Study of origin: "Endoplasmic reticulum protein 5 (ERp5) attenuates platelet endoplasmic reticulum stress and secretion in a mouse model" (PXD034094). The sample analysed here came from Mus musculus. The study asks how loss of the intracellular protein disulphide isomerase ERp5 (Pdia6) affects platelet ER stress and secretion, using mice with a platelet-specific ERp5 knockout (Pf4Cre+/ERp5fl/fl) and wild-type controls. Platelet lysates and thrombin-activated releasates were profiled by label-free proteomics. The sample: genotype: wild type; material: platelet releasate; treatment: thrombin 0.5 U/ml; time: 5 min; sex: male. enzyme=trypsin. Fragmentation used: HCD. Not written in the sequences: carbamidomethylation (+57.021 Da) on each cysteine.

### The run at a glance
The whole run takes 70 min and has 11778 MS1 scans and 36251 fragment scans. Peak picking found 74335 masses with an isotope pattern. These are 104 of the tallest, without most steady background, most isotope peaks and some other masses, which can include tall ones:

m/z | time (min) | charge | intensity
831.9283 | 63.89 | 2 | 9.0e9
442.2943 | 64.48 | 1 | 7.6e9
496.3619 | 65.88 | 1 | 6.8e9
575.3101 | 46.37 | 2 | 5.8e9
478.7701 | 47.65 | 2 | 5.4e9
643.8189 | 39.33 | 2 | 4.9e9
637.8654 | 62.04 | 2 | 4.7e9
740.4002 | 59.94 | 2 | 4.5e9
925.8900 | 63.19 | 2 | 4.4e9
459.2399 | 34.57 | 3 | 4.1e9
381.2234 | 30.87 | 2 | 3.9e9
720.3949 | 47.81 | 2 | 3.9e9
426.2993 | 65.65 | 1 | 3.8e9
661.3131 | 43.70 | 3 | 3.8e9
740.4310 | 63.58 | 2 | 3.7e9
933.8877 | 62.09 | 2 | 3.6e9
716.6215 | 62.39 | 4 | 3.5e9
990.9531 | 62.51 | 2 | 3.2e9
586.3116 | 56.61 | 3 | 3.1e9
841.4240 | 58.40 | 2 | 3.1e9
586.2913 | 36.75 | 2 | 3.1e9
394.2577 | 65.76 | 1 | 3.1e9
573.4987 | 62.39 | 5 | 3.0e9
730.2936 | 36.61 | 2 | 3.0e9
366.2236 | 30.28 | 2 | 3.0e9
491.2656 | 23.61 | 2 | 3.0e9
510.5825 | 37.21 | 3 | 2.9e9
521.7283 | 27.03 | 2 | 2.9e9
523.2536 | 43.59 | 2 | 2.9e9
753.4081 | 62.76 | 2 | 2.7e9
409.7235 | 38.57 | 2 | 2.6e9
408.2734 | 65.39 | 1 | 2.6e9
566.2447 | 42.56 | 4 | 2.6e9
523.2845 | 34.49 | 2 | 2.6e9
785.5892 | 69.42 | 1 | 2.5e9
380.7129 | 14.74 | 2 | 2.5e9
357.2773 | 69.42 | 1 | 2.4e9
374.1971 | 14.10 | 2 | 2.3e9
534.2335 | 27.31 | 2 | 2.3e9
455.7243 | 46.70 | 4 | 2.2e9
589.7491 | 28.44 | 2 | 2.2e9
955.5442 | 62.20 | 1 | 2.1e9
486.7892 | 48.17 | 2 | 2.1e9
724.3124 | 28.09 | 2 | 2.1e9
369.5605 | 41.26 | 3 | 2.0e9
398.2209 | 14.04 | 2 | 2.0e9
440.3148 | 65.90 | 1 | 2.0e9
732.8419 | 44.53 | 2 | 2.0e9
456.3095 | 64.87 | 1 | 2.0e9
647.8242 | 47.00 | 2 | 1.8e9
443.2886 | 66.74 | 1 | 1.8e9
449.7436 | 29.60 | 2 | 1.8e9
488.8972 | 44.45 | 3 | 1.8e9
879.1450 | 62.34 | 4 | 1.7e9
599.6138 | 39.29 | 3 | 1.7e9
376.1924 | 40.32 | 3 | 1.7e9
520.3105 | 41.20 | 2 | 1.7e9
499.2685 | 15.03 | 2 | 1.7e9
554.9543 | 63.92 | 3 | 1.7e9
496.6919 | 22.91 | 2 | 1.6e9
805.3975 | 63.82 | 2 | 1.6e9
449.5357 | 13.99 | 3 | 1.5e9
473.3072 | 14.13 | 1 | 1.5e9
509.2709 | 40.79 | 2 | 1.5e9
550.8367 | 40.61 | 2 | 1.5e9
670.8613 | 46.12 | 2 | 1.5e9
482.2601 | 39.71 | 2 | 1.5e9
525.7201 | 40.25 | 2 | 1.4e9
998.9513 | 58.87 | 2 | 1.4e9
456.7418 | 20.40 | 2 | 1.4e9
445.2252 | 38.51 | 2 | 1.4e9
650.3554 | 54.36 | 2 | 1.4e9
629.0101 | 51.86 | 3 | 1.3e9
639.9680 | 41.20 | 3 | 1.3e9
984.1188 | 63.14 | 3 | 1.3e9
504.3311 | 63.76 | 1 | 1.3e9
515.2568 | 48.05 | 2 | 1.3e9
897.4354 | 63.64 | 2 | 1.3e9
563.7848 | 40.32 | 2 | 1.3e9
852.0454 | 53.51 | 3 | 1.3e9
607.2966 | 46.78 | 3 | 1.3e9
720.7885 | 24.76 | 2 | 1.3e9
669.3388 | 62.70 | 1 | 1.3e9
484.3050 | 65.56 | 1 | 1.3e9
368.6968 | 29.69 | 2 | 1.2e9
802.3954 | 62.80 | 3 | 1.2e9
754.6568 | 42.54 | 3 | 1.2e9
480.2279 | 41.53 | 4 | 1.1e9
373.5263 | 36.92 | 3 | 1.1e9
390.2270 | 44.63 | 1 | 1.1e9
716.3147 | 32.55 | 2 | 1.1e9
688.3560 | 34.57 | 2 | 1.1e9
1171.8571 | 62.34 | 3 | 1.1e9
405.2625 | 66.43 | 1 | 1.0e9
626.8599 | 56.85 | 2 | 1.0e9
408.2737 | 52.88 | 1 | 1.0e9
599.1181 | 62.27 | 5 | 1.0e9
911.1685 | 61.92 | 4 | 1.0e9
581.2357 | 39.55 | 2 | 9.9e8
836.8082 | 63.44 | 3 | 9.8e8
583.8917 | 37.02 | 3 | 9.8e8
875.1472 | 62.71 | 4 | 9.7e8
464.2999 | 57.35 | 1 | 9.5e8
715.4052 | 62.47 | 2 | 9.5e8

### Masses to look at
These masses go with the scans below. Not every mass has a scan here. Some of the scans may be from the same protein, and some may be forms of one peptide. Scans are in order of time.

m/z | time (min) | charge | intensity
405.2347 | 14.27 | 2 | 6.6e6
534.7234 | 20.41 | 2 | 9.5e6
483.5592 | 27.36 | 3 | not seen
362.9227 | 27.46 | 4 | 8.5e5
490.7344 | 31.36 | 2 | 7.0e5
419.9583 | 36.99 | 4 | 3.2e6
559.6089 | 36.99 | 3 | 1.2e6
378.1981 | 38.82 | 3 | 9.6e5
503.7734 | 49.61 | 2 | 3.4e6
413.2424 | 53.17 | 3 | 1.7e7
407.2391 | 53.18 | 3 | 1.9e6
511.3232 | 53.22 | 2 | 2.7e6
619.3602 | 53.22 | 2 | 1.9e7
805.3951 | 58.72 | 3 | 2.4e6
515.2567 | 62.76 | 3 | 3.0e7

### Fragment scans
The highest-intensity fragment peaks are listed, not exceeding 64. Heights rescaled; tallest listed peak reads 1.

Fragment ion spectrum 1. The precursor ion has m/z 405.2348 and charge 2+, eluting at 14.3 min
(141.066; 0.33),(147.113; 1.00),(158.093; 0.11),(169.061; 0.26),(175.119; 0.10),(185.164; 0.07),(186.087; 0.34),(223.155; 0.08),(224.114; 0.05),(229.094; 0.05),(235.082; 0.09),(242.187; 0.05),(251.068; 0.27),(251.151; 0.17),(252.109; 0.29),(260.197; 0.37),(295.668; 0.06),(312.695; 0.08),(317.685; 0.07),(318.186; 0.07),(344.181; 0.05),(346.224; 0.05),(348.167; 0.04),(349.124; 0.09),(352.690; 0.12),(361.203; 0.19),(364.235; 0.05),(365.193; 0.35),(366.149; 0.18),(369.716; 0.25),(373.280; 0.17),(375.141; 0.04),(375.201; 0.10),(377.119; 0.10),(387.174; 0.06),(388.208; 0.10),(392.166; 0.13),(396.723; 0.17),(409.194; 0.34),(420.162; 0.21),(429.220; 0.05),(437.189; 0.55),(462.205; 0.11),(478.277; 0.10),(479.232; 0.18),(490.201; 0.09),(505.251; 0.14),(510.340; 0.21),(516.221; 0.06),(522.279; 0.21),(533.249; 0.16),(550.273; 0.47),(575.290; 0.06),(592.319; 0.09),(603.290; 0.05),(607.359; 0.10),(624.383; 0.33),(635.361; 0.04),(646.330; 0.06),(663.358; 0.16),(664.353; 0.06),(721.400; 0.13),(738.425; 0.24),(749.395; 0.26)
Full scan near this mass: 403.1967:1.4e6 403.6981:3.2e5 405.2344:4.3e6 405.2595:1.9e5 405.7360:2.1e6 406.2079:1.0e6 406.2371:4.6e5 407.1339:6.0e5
Proposed sequence: ANNHILK
Conf.: confident, 99%
Protein: Heparin cofactor 2 (Serpind1, P49182)
Ion assignments:
(141.066; 0.33) none,(147.113; 1.00) y1,(158.093; 0.11) a2,(169.061; 0.26) b2-NH3,(175.119; 0.10) none,(185.164; 0.07) none,(186.087; 0.34) b2,(223.155; 0.08) HI-CO internal,(224.114; 0.05) NH-CO internal,(229.094; 0.05) NN internal,(235.082; 0.09) none,(242.187; 0.05) y2-H2O,(251.068; 0.27) none,(251.151; 0.17) HI internal,(252.109; 0.29) NH internal,(260.197; 0.37) y2,(295.668; 0.06) none,(312.695; 0.08) y5^2,(317.685; 0.07) none,(318.186; 0.07) none,(344.181; 0.05) none,(346.224; 0.05) none,(348.167; 0.04) none,(349.124; 0.09) none,(352.690; 0.12) none,(361.203; 0.19) y6-NH3^2,(364.235; 0.05) HIL internal,(365.193; 0.35) NHI internal,(366.149; 0.18) NNH internal,(369.716; 0.25) y6^2,(373.280; 0.17) y3,(375.141; 0.04) none,(375.201; 0.10) none,(377.119; 0.10) none,(387.174; 0.06) none,(388.208; 0.10) none,(392.166; 0.13) none,(396.723; 0.17) parent-NH3^2,(409.194; 0.34) a4,(420.162; 0.21) b4-NH3,(429.220; 0.05) none,(437.189; 0.55) b4,(462.205; 0.11) none,(478.277; 0.10) NHIL internal,(479.232; 0.18) none,(490.201; 0.09) none,(505.251; 0.14) none,(510.340; 0.21) y4,(516.221; 0.06) none,(522.279; 0.21) a5,(533.249; 0.16) b5-NH3,(550.273; 0.47) b5,(575.290; 0.06) none,(592.319; 0.09) none,(603.290; 0.05) none,(607.359; 0.10) y5-NH3,(624.383; 0.33) y5,(635.361; 0.04) a6,(646.330; 0.06) b6-NH3,(663.358; 0.16) b6,(664.353; 0.06) none,(721.400; 0.13) y6-NH3,(738.425; 0.24) y6,(749.395; 0.26) none

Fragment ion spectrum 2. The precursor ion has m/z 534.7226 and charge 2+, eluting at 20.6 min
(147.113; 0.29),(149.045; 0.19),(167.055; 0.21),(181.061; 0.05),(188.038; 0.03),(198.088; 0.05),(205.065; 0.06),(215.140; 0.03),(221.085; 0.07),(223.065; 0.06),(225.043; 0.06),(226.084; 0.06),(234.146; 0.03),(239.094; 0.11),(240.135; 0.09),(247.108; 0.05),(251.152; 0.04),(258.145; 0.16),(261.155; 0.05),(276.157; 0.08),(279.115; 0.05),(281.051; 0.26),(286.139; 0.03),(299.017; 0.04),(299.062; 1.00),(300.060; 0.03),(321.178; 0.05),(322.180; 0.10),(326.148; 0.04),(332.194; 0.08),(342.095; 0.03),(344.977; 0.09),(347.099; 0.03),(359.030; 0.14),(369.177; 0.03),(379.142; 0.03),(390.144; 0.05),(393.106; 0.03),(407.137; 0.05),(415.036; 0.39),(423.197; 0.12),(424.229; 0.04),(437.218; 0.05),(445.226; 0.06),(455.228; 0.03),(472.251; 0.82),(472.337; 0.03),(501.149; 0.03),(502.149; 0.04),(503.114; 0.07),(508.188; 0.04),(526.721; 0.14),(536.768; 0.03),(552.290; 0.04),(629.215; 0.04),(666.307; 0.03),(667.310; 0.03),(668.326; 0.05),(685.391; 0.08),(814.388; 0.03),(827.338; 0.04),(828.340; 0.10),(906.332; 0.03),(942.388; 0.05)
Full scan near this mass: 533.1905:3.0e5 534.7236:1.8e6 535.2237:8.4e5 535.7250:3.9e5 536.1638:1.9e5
Proposed sequence: not identified

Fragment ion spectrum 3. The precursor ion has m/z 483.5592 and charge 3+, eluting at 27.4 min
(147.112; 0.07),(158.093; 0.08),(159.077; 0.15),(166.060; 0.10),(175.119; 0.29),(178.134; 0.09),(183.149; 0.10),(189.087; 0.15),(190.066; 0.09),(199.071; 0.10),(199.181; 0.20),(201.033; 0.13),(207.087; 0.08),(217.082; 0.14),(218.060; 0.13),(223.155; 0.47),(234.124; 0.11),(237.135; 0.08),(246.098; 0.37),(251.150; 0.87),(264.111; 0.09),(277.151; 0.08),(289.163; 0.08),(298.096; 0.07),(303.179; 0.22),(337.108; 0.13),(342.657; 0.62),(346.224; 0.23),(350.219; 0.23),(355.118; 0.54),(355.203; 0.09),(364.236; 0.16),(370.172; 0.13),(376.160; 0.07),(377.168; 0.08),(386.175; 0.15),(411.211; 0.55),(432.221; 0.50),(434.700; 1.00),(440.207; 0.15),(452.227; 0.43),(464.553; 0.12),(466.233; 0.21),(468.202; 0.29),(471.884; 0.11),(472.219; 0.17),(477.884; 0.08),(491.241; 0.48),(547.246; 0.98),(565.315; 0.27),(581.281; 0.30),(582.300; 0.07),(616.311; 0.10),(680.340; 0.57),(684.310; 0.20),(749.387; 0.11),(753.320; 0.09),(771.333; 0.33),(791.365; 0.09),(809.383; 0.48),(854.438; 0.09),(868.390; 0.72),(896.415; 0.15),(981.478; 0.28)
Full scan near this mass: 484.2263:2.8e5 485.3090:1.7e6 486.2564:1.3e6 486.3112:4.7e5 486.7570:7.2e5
Proposed sequence: GCHILPSHDEGAR
Conf.: confident, 99%
Protein: Polymeric immunoglobulin receptor (Pigr, O70570)
Ion assignments:
(147.112; 0.07) none,(158.093; 0.08) y1-NH3,(159.077; 0.15) none,(166.060; 0.10) none,(175.119; 0.29) y1,(178.134; 0.09) none,(183.149; 0.10) none,(189.087; 0.15) none,(190.066; 0.09) a2,(199.071; 0.10) none,(199.181; 0.20) none,(201.033; 0.13) none,(207.087; 0.08) none,(217.082; 0.14) none,(218.060; 0.13) b2,(223.155; 0.47) HI-CO internal,(234.124; 0.11) none,(237.135; 0.08) none,(246.098; 0.37) none,(251.150; 0.87) HI internal,(264.111; 0.09) none,(277.151; 0.08) none,(289.163; 0.08) none,(298.096; 0.07) CH internal,(303.179; 0.22) y3,(337.108; 0.13) b3-H2O,(342.657; 0.62) y6^2,(346.224; 0.23) none,(350.219; 0.23) none,(355.118; 0.54) b3,(355.203; 0.09) none,(364.236; 0.16) HIL internal,(370.172; 0.13) none,(376.160; 0.07) none,(377.168; 0.08) y7-H2O^2,(386.175; 0.15) y7^2,(411.211; 0.55) y11^3,(432.221; 0.50) y4,(434.700; 1.00) y8^2,(440.207; 0.15) a4,(452.227; 0.43) none,(464.553; 0.12) y12^3,(466.233; 0.21) none,(468.202; 0.29) b4,(471.884; 0.11) none,(472.219; 0.17) none,(477.884; 0.08) parent-NH3^3,(491.241; 0.48) y9^2,(547.246; 0.98) y5,(565.315; 0.27) none,(581.281; 0.30) b5,(582.300; 0.07) none,(616.311; 0.10) y11^2,(680.340; 0.57) none,(684.310; 0.20) y6,(749.387; 0.11) none,(753.320; 0.09) y7-H2O,(771.333; 0.33) y7,(791.365; 0.09) none,(809.383; 0.48) none,(854.438; 0.09) none,(868.390; 0.72) y8,(896.415; 0.15) none,(981.478; 0.28) y9
Probable co-eluting peptide: ASEDIYNR (2+), giving b2 159.077, y2 289.163, y3 452.227, y5 680.340, y6 809.383, y7 896.415

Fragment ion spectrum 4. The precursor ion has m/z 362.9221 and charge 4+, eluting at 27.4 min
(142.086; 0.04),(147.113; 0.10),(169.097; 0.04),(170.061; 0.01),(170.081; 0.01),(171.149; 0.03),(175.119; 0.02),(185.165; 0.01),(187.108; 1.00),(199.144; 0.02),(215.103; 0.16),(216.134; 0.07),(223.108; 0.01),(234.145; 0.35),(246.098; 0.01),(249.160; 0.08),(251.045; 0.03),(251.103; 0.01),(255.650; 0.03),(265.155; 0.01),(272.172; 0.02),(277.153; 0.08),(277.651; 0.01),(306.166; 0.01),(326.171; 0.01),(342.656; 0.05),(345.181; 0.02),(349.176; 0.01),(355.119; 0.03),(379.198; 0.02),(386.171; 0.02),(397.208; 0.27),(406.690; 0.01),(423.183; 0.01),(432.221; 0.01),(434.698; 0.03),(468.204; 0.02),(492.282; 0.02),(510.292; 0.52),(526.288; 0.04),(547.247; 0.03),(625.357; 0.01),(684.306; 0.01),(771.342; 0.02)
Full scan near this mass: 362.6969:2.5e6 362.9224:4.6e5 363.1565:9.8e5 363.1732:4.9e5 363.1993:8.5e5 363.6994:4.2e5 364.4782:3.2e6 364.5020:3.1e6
The same neutral mass as scan 3, at another charge and at about the same time. Shared peaks include that scan's y1, y4, y5, y6, y6^2, y7, y7^2 and y8^2.
Proposed sequence: GCHILPSHDEGAR
Conf.: fairly confident, 90%
Protein: Polymeric immunoglobulin receptor (Pigr, O70570)
Ion assignments:
(142.086; 0.04) none,(147.113; 0.10) none,(169.097; 0.04) none,(170.061; 0.01) none,(170.081; 0.01) none,(171.149; 0.03) none,(175.119; 0.02) y1,(185.165; 0.01) none,(187.108; 1.00) none,(199.144; 0.02) none,(215.103; 0.16) none,(216.134; 0.07) none,(223.108; 0.01) none,(234.145; 0.35) none,(246.098; 0.01) none,(249.160; 0.08) none,(251.045; 0.03) none,(251.103; 0.01) none,(255.650; 0.03) none,(265.155; 0.01) none,(272.172; 0.02) none,(277.153; 0.08) none,(277.651; 0.01) none,(306.166; 0.01) none,(326.171; 0.01) none,(342.656; 0.05) y6^2,(345.181; 0.02) none,(349.176; 0.01) none,(355.119; 0.03) b3,(379.198; 0.02) none,(386.171; 0.02) y7^2,(397.208; 0.27) none,(406.690; 0.01) none,(423.183; 0.01) none,(432.221; 0.01) y4,(434.698; 0.03) y8^2,(468.204; 0.02) b4,(492.282; 0.02) none,(510.292; 0.52) none,(526.288; 0.04) none,(547.247; 0.03) y5,(625.357; 0.01) none,(684.306; 0.01) y6,(771.342; 0.02) y7

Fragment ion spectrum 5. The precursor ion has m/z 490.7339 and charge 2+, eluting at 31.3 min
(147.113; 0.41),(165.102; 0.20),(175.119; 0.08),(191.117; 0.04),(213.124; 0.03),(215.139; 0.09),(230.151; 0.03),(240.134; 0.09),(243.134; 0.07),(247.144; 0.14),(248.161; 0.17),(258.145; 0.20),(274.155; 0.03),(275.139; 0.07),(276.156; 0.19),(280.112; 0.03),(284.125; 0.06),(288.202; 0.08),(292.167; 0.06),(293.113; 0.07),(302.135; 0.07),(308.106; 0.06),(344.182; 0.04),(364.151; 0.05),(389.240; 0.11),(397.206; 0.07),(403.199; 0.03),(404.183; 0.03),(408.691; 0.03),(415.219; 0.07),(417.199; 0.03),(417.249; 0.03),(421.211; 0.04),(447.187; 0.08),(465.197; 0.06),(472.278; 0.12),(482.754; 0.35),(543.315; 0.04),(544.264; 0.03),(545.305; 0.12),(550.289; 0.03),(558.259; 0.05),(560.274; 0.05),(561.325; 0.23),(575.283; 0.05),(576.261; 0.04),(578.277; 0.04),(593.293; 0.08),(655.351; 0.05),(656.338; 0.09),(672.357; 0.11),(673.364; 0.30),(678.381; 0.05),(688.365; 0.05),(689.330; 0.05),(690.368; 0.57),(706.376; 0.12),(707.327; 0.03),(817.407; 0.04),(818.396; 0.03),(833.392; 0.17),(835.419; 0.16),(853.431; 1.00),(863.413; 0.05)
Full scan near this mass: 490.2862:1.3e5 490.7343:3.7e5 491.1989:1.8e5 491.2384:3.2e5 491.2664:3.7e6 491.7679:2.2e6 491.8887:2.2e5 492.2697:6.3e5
Proposed sequence: FCQQELR
Conf.: confident, 99%
Protein: Vitamin K-dependent protein C (Proc, P33587)
Ion assignments:
(147.113; 0.41) none,(165.102; 0.20) none,(175.119; 0.08) y1,(191.117; 0.04) none,(213.124; 0.03) none,(215.139; 0.09) none,(230.151; 0.03) none,(240.134; 0.09) none,(243.134; 0.07) none,(247.144; 0.14) none,(248.161; 0.17) none,(258.145; 0.20) none,(274.155; 0.03) none,(275.139; 0.07) none,(276.156; 0.19) none,(280.112; 0.03) a2,(284.125; 0.06) none,(288.202; 0.08) y2,(292.167; 0.06) none,(293.113; 0.07) none,(302.135; 0.07) none,(308.106; 0.06) b2,(344.182; 0.04) none,(364.151; 0.05) none,(389.240; 0.11) none,(397.206; 0.07) none,(403.199; 0.03) none,(404.183; 0.03) none,(408.691; 0.03) y6-NH3^2,(415.219; 0.07) none,(417.199; 0.03) y6^2,(417.249; 0.03) y3,(421.211; 0.04) none,(447.187; 0.08) none,(465.197; 0.06) none,(472.278; 0.12) none,(482.754; 0.35) none,(543.315; 0.04) none,(544.264; 0.03) none,(545.305; 0.12) y4,(550.289; 0.03) none,(558.259; 0.05) none,(560.274; 0.05) none,(561.325; 0.23) none,(575.283; 0.05) none,(576.261; 0.04) none,(578.277; 0.04) none,(593.293; 0.08) none,(655.351; 0.05) y5-H2O,(656.338; 0.09) y5-NH3,(672.357; 0.11) none,(673.364; 0.30) y5,(678.381; 0.05) none,(688.365; 0.05) none,(689.330; 0.05) none,(690.368; 0.57) none,(706.376; 0.12) none,(707.327; 0.03) none,(817.407; 0.04) none,(818.396; 0.03) none,(833.392; 0.17) y6,(835.419; 0.16) none,(853.431; 1.00) none,(863.413; 0.05) none
Probable co-eluting peptide: KYEATLEK (2+), giving y1 147.113, y2 276.156, b2 292.167, y3 389.240, b3 421.211, y5 561.325, b5 593.293, y6 690.368, b6 706.376, b7 835.419, y7 853.431

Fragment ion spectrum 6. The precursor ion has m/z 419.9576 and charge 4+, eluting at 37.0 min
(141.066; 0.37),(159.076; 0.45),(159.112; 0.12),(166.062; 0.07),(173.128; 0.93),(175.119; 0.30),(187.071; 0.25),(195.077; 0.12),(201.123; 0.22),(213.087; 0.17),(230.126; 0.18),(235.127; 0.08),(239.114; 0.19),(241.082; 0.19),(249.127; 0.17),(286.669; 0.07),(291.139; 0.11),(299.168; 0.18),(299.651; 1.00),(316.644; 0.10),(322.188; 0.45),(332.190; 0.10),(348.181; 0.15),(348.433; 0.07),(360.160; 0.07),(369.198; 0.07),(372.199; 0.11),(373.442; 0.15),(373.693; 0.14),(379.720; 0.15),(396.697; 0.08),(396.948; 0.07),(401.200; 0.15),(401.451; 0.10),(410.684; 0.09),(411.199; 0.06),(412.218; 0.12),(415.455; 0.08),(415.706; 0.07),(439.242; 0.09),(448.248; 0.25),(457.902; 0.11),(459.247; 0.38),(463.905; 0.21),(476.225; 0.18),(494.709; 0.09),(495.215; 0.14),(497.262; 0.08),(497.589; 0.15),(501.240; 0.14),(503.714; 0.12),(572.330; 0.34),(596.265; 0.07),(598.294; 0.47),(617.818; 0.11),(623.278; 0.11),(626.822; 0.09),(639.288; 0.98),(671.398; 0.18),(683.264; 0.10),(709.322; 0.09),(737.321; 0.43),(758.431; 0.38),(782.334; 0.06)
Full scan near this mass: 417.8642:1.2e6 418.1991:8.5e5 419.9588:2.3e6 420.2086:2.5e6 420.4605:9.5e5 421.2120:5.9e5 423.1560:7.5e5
Proposed sequence: GETHEEVHSVLHFR
Conf.: confident, 99%
Protein: Heparin cofactor 2 (Serpind1, P49182)
Ion assignments:
(141.066; 0.37) none,(159.076; 0.45) a2,(159.112; 0.12) none,(166.062; 0.07) none,(173.128; 0.93) none,(175.119; 0.30) y1,(187.071; 0.25) b2,(195.077; 0.12) none,(201.123; 0.22) none,(213.087; 0.17) none,(230.126; 0.18) y3^2,(235.127; 0.08) none,(239.114; 0.19) none,(241.082; 0.19) none,(249.127; 0.17) none,(286.669; 0.07) y4^2,(291.139; 0.11) none,(299.168; 0.18) y7^3,(299.651; 1.00) none,(316.644; 0.10) none,(322.188; 0.45) y2,(332.190; 0.10) y8^3,(348.181; 0.15) y11^4,(348.433; 0.07) y11^4+i,(360.160; 0.07) none,(369.198; 0.07) none,(372.199; 0.11) none,(373.442; 0.15) y12^4,(373.693; 0.14) y12^4+i,(379.720; 0.15) y6^2,(396.697; 0.08) none,(396.948; 0.07) none,(401.200; 0.15) none,(401.451; 0.10) none,(410.684; 0.09) none,(411.199; 0.06) none,(412.218; 0.12) none,(415.455; 0.08) parent-H2O^4,(415.706; 0.07) parent-NH3^4,(439.242; 0.09) y7-H2O^2,(448.248; 0.25) y7^2,(457.902; 0.11) none,(459.247; 0.38) y3,(463.905; 0.21) y11^3,(476.225; 0.18) none,(494.709; 0.09) b9-H2O^2,(495.215; 0.14) none,(497.262; 0.08) none,(497.589; 0.15) y12^3,(501.240; 0.14) none,(503.714; 0.12) b9^2,(572.330; 0.34) y4,(596.265; 0.07) none,(598.294; 0.47) none,(617.818; 0.11) y10-H2O^2,(623.278; 0.11) none,(626.822; 0.09) y10^2,(639.288; 0.98) none,(671.398; 0.18) y5,(683.264; 0.10) b6,(709.322; 0.09) none,(737.321; 0.43) none,(758.431; 0.38) y6,(782.334; 0.06) b7

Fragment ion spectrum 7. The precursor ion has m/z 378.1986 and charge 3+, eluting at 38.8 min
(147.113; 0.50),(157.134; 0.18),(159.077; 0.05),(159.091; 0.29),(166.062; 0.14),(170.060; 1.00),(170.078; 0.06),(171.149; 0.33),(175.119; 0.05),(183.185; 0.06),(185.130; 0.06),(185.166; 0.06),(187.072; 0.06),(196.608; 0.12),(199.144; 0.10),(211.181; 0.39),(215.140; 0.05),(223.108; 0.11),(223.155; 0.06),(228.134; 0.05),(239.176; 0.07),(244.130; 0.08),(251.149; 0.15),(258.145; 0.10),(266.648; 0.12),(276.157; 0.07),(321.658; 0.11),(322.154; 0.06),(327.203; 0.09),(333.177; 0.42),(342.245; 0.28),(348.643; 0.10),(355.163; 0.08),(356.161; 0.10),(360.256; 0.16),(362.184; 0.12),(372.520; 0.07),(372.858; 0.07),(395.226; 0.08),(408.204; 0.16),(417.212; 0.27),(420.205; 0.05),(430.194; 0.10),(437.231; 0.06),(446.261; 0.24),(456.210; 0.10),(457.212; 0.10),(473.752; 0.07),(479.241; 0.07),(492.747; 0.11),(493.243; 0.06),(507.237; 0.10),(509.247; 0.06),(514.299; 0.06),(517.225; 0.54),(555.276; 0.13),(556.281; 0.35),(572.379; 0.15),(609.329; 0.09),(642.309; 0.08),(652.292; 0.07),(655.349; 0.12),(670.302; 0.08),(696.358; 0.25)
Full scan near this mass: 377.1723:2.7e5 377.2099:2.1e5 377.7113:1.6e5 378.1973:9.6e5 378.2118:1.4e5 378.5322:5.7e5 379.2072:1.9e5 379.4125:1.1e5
Proposed sequence: WIHSYIGEK
Conf.: confident, 99%
Protein: Vitamin K-dependent protein C (Proc, P33587)
Ion assignments:
(147.113; 0.50) y1,(157.134; 0.18) none,(159.077; 0.05) none,(159.091; 0.29) imm(W),(166.062; 0.14) none,(170.060; 1.00) none,(170.078; 0.06) none,(171.149; 0.33) none,(175.119; 0.05) none,(183.185; 0.06) none,(185.130; 0.06) none,(185.166; 0.06) none,(187.072; 0.06) none,(196.608; 0.12) none,(199.144; 0.10) none,(211.181; 0.39) none,(215.140; 0.05) none,(223.108; 0.11) none,(223.155; 0.06) none,(228.134; 0.05) none,(239.176; 0.07) none,(244.130; 0.08) none,(251.149; 0.15) none,(258.145; 0.10) y2-H2O,(266.648; 0.12) none,(276.157; 0.07) y2,(321.658; 0.11) none,(322.154; 0.06) none,(327.203; 0.09) none,(333.177; 0.42) y3,(342.245; 0.28) none,(348.643; 0.10) none,(355.163; 0.08) none,(356.161; 0.10) none,(360.256; 0.16) none,(362.184; 0.12) none,(372.520; 0.07) parent-NH3^3,(372.858; 0.07) none,(395.226; 0.08) none,(408.204; 0.16) y7-H2O^2,(417.212; 0.27) y7^2,(420.205; 0.05) none,(430.194; 0.10) none,(437.231; 0.06) b3,(446.261; 0.24) y4,(456.210; 0.10) none,(457.212; 0.10) none,(473.752; 0.07) y8^2,(479.241; 0.07) none,(492.747; 0.11) none,(493.243; 0.06) none,(507.237; 0.10) none,(509.247; 0.06) none,(514.299; 0.06) none,(517.225; 0.54) none,(555.276; 0.13) none,(556.281; 0.35) none,(572.379; 0.15) none,(609.329; 0.09) y5,(642.309; 0.08) none,(652.292; 0.07) none,(655.349; 0.12) none,(670.302; 0.08) none,(696.358; 0.25) y6

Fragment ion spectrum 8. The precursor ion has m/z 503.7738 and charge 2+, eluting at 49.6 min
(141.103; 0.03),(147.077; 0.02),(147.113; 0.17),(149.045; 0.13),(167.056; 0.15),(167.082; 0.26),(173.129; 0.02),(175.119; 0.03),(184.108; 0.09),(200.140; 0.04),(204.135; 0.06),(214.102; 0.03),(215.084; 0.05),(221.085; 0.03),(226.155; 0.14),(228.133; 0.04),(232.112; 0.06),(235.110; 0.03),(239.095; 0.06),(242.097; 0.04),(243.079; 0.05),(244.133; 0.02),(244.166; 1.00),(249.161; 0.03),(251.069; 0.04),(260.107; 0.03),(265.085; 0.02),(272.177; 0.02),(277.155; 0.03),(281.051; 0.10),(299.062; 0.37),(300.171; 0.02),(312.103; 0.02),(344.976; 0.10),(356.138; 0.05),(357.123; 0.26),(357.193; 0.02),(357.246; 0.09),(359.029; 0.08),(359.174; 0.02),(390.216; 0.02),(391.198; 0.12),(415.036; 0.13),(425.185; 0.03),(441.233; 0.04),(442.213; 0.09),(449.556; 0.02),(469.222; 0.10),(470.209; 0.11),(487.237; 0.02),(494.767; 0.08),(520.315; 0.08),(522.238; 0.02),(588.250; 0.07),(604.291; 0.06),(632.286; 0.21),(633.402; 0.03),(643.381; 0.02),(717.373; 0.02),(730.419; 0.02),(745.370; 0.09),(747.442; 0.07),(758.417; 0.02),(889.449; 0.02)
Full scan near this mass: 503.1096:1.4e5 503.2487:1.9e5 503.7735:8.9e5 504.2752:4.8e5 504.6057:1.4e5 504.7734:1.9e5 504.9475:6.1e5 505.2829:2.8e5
Proposed sequence: QMNLYIPK
Conf.: confident, 99%
Protein: Corticosteroid-binding globulin (Serpina6, Q06770)
Ion assignments:
(141.103; 0.03) none,(147.077; 0.02) none,(147.113; 0.17) y1,(149.045; 0.13) none,(167.056; 0.15) none,(167.082; 0.26) none,(173.129; 0.02) none,(175.119; 0.03) none,(184.108; 0.09) none,(200.140; 0.04) NL-CO internal,(204.135; 0.06) none,(214.102; 0.03) none,(215.084; 0.05) none,(221.085; 0.03) none,(226.155; 0.14) y2-H2O,(228.133; 0.04) NL internal,(232.112; 0.06) a2,(235.110; 0.03) none,(239.095; 0.06) none,(242.097; 0.04) b2-H2O,(243.079; 0.05) b2-NH3,(244.133; 0.02) none,(244.166; 1.00) y2,(249.161; 0.03) LY-CO internal,(251.069; 0.04) none,(260.107; 0.03) b2,(265.085; 0.02) none,(272.177; 0.02) none,(277.155; 0.03) LY internal,(281.051; 0.10) none,(299.062; 0.37) none,(300.171; 0.02) none,(312.103; 0.02) none,(344.976; 0.10) none,(356.138; 0.05) b3-H2O,(357.123; 0.26) b3-NH3,(357.193; 0.02) none,(357.246; 0.09) y3,(359.029; 0.08) none,(359.174; 0.02) MNL internal,(390.216; 0.02) none,(391.198; 0.12) NLY internal,(415.036; 0.13) none,(425.185; 0.03) none,(441.233; 0.04) none,(442.213; 0.09) none,(449.556; 0.02) none,(469.222; 0.10) b4-H2O,(470.209; 0.11) b4-NH3,(487.237; 0.02) b4,(494.767; 0.08) parent-H2O^2,(520.315; 0.08) y4,(522.238; 0.02) MNLY internal,(588.250; 0.07) none,(604.291; 0.06) none,(632.286; 0.21) b5-H2O,(633.402; 0.03) y5,(643.381; 0.02) none,(717.373; 0.02) none,(730.419; 0.02) y6-NH3,(745.370; 0.09) b6-H2O,(747.442; 0.07) y6,(758.417; 0.02) none,(889.449; 0.02) none

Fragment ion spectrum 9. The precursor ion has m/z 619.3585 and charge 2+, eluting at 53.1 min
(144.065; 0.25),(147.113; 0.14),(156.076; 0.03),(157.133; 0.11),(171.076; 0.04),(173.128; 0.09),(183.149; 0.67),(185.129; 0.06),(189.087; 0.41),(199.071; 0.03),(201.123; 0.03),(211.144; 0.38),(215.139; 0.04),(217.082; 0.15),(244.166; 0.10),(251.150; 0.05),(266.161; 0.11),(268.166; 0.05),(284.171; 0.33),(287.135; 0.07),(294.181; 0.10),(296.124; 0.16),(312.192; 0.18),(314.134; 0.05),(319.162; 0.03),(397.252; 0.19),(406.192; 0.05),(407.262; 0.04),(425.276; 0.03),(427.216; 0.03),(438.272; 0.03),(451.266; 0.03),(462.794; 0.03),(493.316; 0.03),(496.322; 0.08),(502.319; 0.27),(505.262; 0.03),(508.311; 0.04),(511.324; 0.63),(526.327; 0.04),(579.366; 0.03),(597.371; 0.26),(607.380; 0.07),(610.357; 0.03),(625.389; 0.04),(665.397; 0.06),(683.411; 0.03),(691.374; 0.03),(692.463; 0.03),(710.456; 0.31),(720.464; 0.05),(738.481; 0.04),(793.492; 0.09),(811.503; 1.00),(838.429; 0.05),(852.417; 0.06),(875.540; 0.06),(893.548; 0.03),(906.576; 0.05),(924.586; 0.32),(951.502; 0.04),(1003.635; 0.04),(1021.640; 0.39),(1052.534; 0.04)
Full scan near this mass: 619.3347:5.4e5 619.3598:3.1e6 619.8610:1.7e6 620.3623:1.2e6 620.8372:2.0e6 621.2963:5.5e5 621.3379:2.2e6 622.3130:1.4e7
Proposed sequence: DTPLTLTVLHK
Conf.: confident, 99%
Protein: Corticosteroid-binding globulin (Serpina6, Q06770)
Ion assignments:
(144.065; 0.25) none,(147.113; 0.14) y1,(156.076; 0.03) none,(157.133; 0.11) none,(171.076; 0.04) none,(173.128; 0.09) TV-CO internal,(183.149; 0.67) PL-CO internal,(185.129; 0.06) none,(189.087; 0.41) a2,(199.071; 0.03) b2-H2O,(201.123; 0.03) TV internal,(211.144; 0.38) PL internal,(215.139; 0.04) LT internal,(217.082; 0.15) b2,(244.166; 0.10) none,(251.150; 0.05) LH internal,(266.161; 0.11) y2-H2O,(268.166; 0.05) none,(284.171; 0.33) y2,(287.135; 0.07) none,(294.181; 0.10) TPL-H2O internal,(296.124; 0.16) b3-H2O,(312.192; 0.18) TPL internal,(314.134; 0.05) b3,(319.162; 0.03) none,(397.252; 0.19) y3,(406.192; 0.05) none,(407.262; 0.04) none,(425.276; 0.03) PLTL internal,(427.216; 0.03) b4,(438.272; 0.03) none,(451.266; 0.03) TVLH internal,(462.794; 0.03) y8^2,(493.316; 0.03) none,(496.322; 0.08) y4,(502.319; 0.27) y9-H2O^2,(505.262; 0.03) none,(508.311; 0.04) none,(511.324; 0.63) y9^2,(526.327; 0.04) none,(579.366; 0.03) y5-H2O,(597.371; 0.26) y5,(607.380; 0.07) none,(610.357; 0.03) parent-H2O^2,(625.389; 0.04) PLTLTV internal,(665.397; 0.06) none,(683.411; 0.03) none,(691.374; 0.03) none,(692.463; 0.03) none,(710.456; 0.31) y6,(720.464; 0.05) none,(738.481; 0.04) none,(793.492; 0.09) y7-H2O,(811.503; 1.00) y7,(838.429; 0.05) none,(852.417; 0.06) none,(875.540; 0.06) none,(893.548; 0.03) none,(906.576; 0.05) y8-H2O,(924.586; 0.32) y8,(951.502; 0.04) none,(1003.635; 0.04) y9-H2O,(1021.640; 0.39) y9,(1052.534; 0.04) none

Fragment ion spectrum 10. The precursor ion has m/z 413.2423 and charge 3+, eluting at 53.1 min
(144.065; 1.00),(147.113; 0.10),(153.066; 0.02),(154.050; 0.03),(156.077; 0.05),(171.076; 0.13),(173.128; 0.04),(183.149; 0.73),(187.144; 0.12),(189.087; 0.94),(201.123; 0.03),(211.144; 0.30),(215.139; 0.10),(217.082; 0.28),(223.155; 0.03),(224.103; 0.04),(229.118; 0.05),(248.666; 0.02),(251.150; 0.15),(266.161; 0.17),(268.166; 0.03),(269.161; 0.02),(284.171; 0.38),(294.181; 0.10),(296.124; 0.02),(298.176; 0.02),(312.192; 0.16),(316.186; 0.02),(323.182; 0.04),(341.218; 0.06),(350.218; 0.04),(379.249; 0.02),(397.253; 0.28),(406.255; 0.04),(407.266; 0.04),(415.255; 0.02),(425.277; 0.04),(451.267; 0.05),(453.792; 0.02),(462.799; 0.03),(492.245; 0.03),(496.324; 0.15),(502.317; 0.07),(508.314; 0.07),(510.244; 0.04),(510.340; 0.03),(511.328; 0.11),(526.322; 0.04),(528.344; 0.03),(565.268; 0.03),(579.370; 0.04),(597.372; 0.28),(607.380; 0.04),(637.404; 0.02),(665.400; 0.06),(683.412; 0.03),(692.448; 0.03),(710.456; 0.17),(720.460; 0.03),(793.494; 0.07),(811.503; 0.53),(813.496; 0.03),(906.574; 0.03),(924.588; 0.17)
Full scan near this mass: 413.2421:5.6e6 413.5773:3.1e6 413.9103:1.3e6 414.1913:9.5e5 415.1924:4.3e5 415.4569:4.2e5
The same neutral mass as scan 9, at another charge and at about the same time. Recurring here: scan 9's y3, y4, y5, y6, y7, y8, y8^2 and y9^2.
Proposed sequence: DTPLTLTVLHK
Conf.: confident, 99%
Protein: Corticosteroid-binding globulin (Serpina6, Q06770)
Ion assignments:
(144.065; 1.00) none,(147.113; 0.10) y1,(153.066; 0.02) none,(154.050; 0.03) none,(156.077; 0.05) none,(171.076; 0.13) none,(173.128; 0.04) TV-CO internal,(183.149; 0.73) PL-CO internal,(187.144; 0.12) LT-CO internal,(189.087; 0.94) a2,(201.123; 0.03) TV internal,(211.144; 0.30) PL internal,(215.139; 0.10) LT internal,(217.082; 0.28) b2,(223.155; 0.03) LH-CO internal,(224.103; 0.04) none,(229.118; 0.05) none,(248.666; 0.02) y4^2,(251.150; 0.15) LH internal,(266.161; 0.17) y2-H2O,(268.166; 0.03) none,(269.161; 0.02) none,(284.171; 0.38) y2,(294.181; 0.10) TPL-H2O internal,(296.124; 0.02) b3-H2O,(298.176; 0.02) TLT-H2O internal,(312.192; 0.16) TPL internal,(316.186; 0.02) TLT internal,(323.182; 0.04) none,(341.218; 0.06) y9^3,(350.218; 0.04) VLH internal,(379.249; 0.02) none,(397.253; 0.28) y3,(406.255; 0.04) y7^2,(407.266; 0.04) none,(415.255; 0.02) TLTV internal,(425.277; 0.04) PLTL internal,(451.267; 0.05) TVLH internal,(453.792; 0.02) y8-H2O^2,(462.799; 0.03) y8^2,(492.245; 0.03) none,(496.324; 0.15) y4,(502.317; 0.07) y9-H2O^2,(508.314; 0.07) none,(510.244; 0.04) none,(510.340; 0.03) none,(511.328; 0.11) y9^2,(526.322; 0.04) PLTLT internal,(528.344; 0.03) none,(565.268; 0.03) none,(579.370; 0.04) none,(597.372; 0.28) y5,(607.380; 0.04) none,(637.404; 0.02) none,(665.400; 0.06) none,(683.412; 0.03) none,(692.448; 0.03) y6-H2O,(710.456; 0.17) y6,(720.460; 0.03) none,(793.494; 0.07) y7-H2O,(811.503; 0.53) y7,(813.496; 0.03) none,(906.574; 0.03) y8-H2O,(924.588; 0.17) y8

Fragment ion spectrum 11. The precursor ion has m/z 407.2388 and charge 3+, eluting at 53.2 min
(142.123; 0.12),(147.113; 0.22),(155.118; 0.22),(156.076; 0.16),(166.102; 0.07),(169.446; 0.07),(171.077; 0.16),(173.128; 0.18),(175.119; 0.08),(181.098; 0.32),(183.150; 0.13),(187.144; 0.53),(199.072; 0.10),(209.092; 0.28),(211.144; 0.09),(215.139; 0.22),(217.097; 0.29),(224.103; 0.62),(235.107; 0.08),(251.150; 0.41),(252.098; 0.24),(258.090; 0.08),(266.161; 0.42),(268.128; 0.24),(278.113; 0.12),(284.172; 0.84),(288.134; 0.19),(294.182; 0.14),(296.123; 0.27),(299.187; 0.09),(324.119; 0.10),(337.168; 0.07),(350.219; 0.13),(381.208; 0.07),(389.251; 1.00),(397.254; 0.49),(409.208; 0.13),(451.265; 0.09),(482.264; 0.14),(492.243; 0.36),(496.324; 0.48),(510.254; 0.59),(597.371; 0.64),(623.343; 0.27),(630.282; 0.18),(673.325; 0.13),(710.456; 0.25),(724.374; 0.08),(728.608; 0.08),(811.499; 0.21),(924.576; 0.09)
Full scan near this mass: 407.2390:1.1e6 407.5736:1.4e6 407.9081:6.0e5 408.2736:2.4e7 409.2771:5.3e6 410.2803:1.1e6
Proposed sequence: D(-18.01)TPLTLTVLHK
Conf.: tentative, 45%
Other candidates: DT(-18.01)PLTLTVLHK [tentative, 45%]
Protein: Corticosteroid-binding globulin (Serpina6, Q06770)
Ion assignments (best match):
(142.123; 0.12) none,(147.113; 0.22) y1,(155.118; 0.22) none,(156.076; 0.16) none,(166.102; 0.07) none,(169.446; 0.07) none,(171.077; 0.16) a2,(173.128; 0.18) none,(175.119; 0.08) none,(181.098; 0.32) none,(183.150; 0.13) PL-CO internal,(187.144; 0.53) LT-CO internal,(199.072; 0.10) b2,(209.092; 0.28) none,(211.144; 0.09) PL internal,(215.139; 0.22) LT internal,(217.097; 0.29) none,(224.103; 0.62) none,(235.107; 0.08) none,(251.150; 0.41) LH internal,(252.098; 0.24) none,(258.090; 0.08) none,(266.161; 0.42) y2-H2O,(268.128; 0.24) a3,(278.113; 0.12) b3-H2O,(284.172; 0.84) y2,(288.134; 0.19) none,(294.182; 0.14) none,(296.123; 0.27) b3,(299.187; 0.09) y5^2,(324.119; 0.10) none,(337.168; 0.07) none,(350.219; 0.13) VLH internal,(381.208; 0.07) none,(389.251; 1.00) none,(397.254; 0.49) y3,(409.208; 0.13) b4,(451.265; 0.09) TVLH internal,(482.264; 0.14) a5,(492.243; 0.36) b5-H2O,(496.324; 0.48) y4,(510.254; 0.59) b5,(597.371; 0.64) y5,(623.343; 0.27) b6,(630.282; 0.18) none,(673.325; 0.13) none,(710.456; 0.25) y6,(724.374; 0.08) none,(728.608; 0.08) none,(811.499; 0.21) y7,(924.576; 0.09) y8

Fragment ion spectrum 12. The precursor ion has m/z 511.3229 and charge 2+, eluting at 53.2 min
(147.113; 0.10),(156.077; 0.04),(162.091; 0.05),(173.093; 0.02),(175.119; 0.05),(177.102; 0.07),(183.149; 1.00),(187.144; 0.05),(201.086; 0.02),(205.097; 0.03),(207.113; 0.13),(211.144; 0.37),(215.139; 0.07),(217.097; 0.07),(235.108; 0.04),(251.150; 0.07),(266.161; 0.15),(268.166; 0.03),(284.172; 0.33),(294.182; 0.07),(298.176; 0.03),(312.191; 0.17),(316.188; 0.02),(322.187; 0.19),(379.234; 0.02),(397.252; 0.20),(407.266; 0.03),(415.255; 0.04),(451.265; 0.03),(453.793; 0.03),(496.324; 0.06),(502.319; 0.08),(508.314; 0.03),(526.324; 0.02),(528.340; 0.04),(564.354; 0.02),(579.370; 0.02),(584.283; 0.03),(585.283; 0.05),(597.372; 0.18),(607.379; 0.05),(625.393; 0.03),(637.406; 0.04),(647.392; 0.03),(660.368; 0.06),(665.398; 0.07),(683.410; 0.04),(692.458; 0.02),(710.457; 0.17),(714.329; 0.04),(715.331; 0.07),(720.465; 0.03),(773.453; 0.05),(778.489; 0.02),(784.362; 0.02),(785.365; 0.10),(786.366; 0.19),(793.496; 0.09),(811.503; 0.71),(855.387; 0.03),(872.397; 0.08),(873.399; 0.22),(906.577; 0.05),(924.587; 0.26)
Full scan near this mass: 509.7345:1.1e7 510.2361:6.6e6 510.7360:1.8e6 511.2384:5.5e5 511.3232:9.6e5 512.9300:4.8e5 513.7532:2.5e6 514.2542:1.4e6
Relative to scan 9, the neutral mass is about 216.07 Da lighter. The two peak together, so the shorter may have broken off the longer in the ion source. Shared peaks include that scan's y1, y2, y3, y4, y5, y6, y7 and y8. Shifted by that mass: that scan's b4 to 211.144 (b2 here).
Proposed sequence: PLTLTVLHK
Conf.: confident, 99%
Protein: Corticosteroid-binding globulin (Serpina6, Q06770)
Ion assignments:
(147.113; 0.10) y1,(156.077; 0.04) none,(162.091; 0.05) none,(173.093; 0.02) none,(175.119; 0.05) none,(177.102; 0.07) none,(183.149; 1.00) a2,(187.144; 0.05) LT-CO internal,(201.086; 0.02) none,(205.097; 0.03) none,(207.113; 0.13) none,(211.144; 0.37) b2,(215.139; 0.07) LT internal,(217.097; 0.07) none,(235.108; 0.04) none,(251.150; 0.07) LH internal,(266.161; 0.15) y2-H2O,(268.166; 0.03) none,(284.172; 0.33) y2,(294.182; 0.07) b3-H2O,(298.176; 0.03) TLT-H2O internal,(312.191; 0.17) b3,(316.188; 0.02) TLT internal,(322.187; 0.19) none,(379.234; 0.02) none,(397.252; 0.20) y3,(407.266; 0.03) b4-H2O,(415.255; 0.04) TLTV internal,(451.265; 0.03) TVLH internal,(453.793; 0.03) y8-H2O^2,(496.324; 0.06) y4,(502.319; 0.08) parent-H2O^2,(508.314; 0.03) b5-H2O,(526.324; 0.02) b5,(528.340; 0.04) none,(564.354; 0.02) none,(579.370; 0.02) none,(584.283; 0.03) none,(585.283; 0.05) none,(597.372; 0.18) y5,(607.379; 0.05) b6-H2O,(625.393; 0.03) b6,(637.406; 0.04) none,(647.392; 0.03) none,(660.368; 0.06) none,(665.398; 0.07) none,(683.410; 0.04) none,(692.458; 0.02) none,(710.457; 0.17) y6,(714.329; 0.04) none,(715.331; 0.07) none,(720.465; 0.03) b7-H2O,(773.453; 0.05) none,(778.489; 0.02) none,(784.362; 0.02) none,(785.365; 0.10) none,(786.366; 0.19) none,(793.496; 0.09) y7-H2O,(811.503; 0.71) y7,(855.387; 0.03) none,(872.397; 0.08) none,(873.399; 0.22) none,(906.577; 0.05) y8-H2O,(924.587; 0.26) y8

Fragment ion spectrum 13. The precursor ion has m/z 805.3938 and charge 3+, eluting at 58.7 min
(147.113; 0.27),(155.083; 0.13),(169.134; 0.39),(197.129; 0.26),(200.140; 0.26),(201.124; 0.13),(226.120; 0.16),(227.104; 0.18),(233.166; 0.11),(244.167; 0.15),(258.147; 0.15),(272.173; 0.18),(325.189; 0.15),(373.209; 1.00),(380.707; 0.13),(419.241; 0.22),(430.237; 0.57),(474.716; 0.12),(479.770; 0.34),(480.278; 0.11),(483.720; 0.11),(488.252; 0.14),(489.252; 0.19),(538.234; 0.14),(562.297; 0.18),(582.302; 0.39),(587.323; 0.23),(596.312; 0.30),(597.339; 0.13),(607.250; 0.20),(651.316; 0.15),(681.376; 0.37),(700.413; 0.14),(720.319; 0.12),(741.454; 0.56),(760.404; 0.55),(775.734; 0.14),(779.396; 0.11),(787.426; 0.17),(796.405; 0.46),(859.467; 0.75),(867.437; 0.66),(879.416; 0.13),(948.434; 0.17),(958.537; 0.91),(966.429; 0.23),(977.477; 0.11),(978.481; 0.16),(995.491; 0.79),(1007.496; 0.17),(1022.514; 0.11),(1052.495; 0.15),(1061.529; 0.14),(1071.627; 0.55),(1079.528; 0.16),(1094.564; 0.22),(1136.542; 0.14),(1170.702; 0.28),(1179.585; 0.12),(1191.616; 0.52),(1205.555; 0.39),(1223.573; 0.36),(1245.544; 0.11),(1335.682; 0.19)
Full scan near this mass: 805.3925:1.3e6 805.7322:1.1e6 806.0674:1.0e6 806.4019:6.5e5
Proposed sequence: LDDGHLNNSLGSPVQADVYFPR
Conf.: confident, 99%
Protein: Galectin-related protein (Lgalsl, Q8VED9)
Ion assignments:
(147.113; 0.27) none,(155.083; 0.13) none,(169.134; 0.39) PV-CO internal,(197.129; 0.26) PV internal,(200.140; 0.26) none,(201.124; 0.13) a2,(226.120; 0.16) none,(227.104; 0.18) none,(233.166; 0.11) none,(244.167; 0.15) none,(258.147; 0.15) SLG internal,(272.173; 0.18) y2,(325.189; 0.15) PVQ internal,(373.209; 1.00) none,(380.707; 0.13) none,(419.241; 0.22) y3,(430.237; 0.57) none,(474.716; 0.12) b9-H2O^2,(479.770; 0.34) none,(480.278; 0.11) none,(483.720; 0.11) b9^2,(488.252; 0.14) none,(489.252; 0.19) y8-H2O^2,(538.234; 0.14) b5,(562.297; 0.18) none,(582.302; 0.39) y4,(587.323; 0.23) none,(596.312; 0.30) y10^2,(597.339; 0.13) none,(607.250; 0.20) none,(651.316; 0.15) b6,(681.376; 0.37) y5,(700.413; 0.14) none,(720.319; 0.12) none,(741.454; 0.56) none,(760.404; 0.55) none,(775.734; 0.14) none,(779.396; 0.11) none,(787.426; 0.17) none,(796.405; 0.46) y6,(859.467; 0.75) none,(867.437; 0.66) y7,(879.416; 0.13) none,(948.434; 0.17) b9-H2O,(958.537; 0.91) none,(966.429; 0.23) b9,(977.477; 0.11) y8-H2O,(978.481; 0.16) y8-NH3,(995.491; 0.79) y8,(1007.496; 0.17) y18^2,(1022.514; 0.11) none,(1052.495; 0.15) none,(1061.529; 0.14) none,(1071.627; 0.55) none,(1079.528; 0.16) b10,(1094.564; 0.22) y9,(1136.542; 0.14) b11,(1170.702; 0.28) none,(1179.585; 0.12) none,(1191.616; 0.52) y10,(1205.555; 0.39) b12-H2O,(1223.573; 0.36) b12,(1245.544; 0.11) none,(1335.682; 0.19) y12

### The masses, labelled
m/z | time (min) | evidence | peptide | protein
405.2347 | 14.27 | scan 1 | ANNHILK | Serpind1
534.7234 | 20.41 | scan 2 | unknown | -
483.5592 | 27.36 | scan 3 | GCHILPSHDEGAR | Pigr
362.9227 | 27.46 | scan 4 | GCHILPSHDEGAR | Pigr
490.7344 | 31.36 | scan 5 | FCQQELR | Proc
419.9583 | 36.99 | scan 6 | GETHEEVHSVLHFR | Serpind1
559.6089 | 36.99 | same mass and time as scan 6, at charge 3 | GETHEEVHSVLHFR | Serpind1
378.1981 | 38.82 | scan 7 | WIHSYIGEK | Proc
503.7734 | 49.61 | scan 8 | QMNLYIPK | Serpina6
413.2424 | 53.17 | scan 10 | DTPLTLTVLHK | Serpina6
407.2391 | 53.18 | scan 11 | D(-18.01)TPLTLTVLHK (site uncertain) | Serpina6
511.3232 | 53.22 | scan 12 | PLTLTVLHK | Serpina6
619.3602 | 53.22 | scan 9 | DTPLTLTVLHK | Serpina6
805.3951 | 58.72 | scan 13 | LDDGHLNNSLGSPVQADVYFPR | Lgalsl
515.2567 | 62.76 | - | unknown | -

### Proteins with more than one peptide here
- Scans 1 and 6: 2 peptides of Heparin cofactor 2 (Serpind1, P49182). These scans cover residues 150-163 and 241-247 of its 478 residues.
- Scans 5 and 7: 2 peptides of Vitamin K-dependent protein C (Proc, P33587). These scans cover residues 129-135 and 443-451 of its 460 residues.
- Scans 8, 9, 10, 11 and 12: 3 peptides of Corticosteroid-binding globulin (Serpina6, Q06770). These scans cover residues 289-296 and 330-340 of its 397 residues.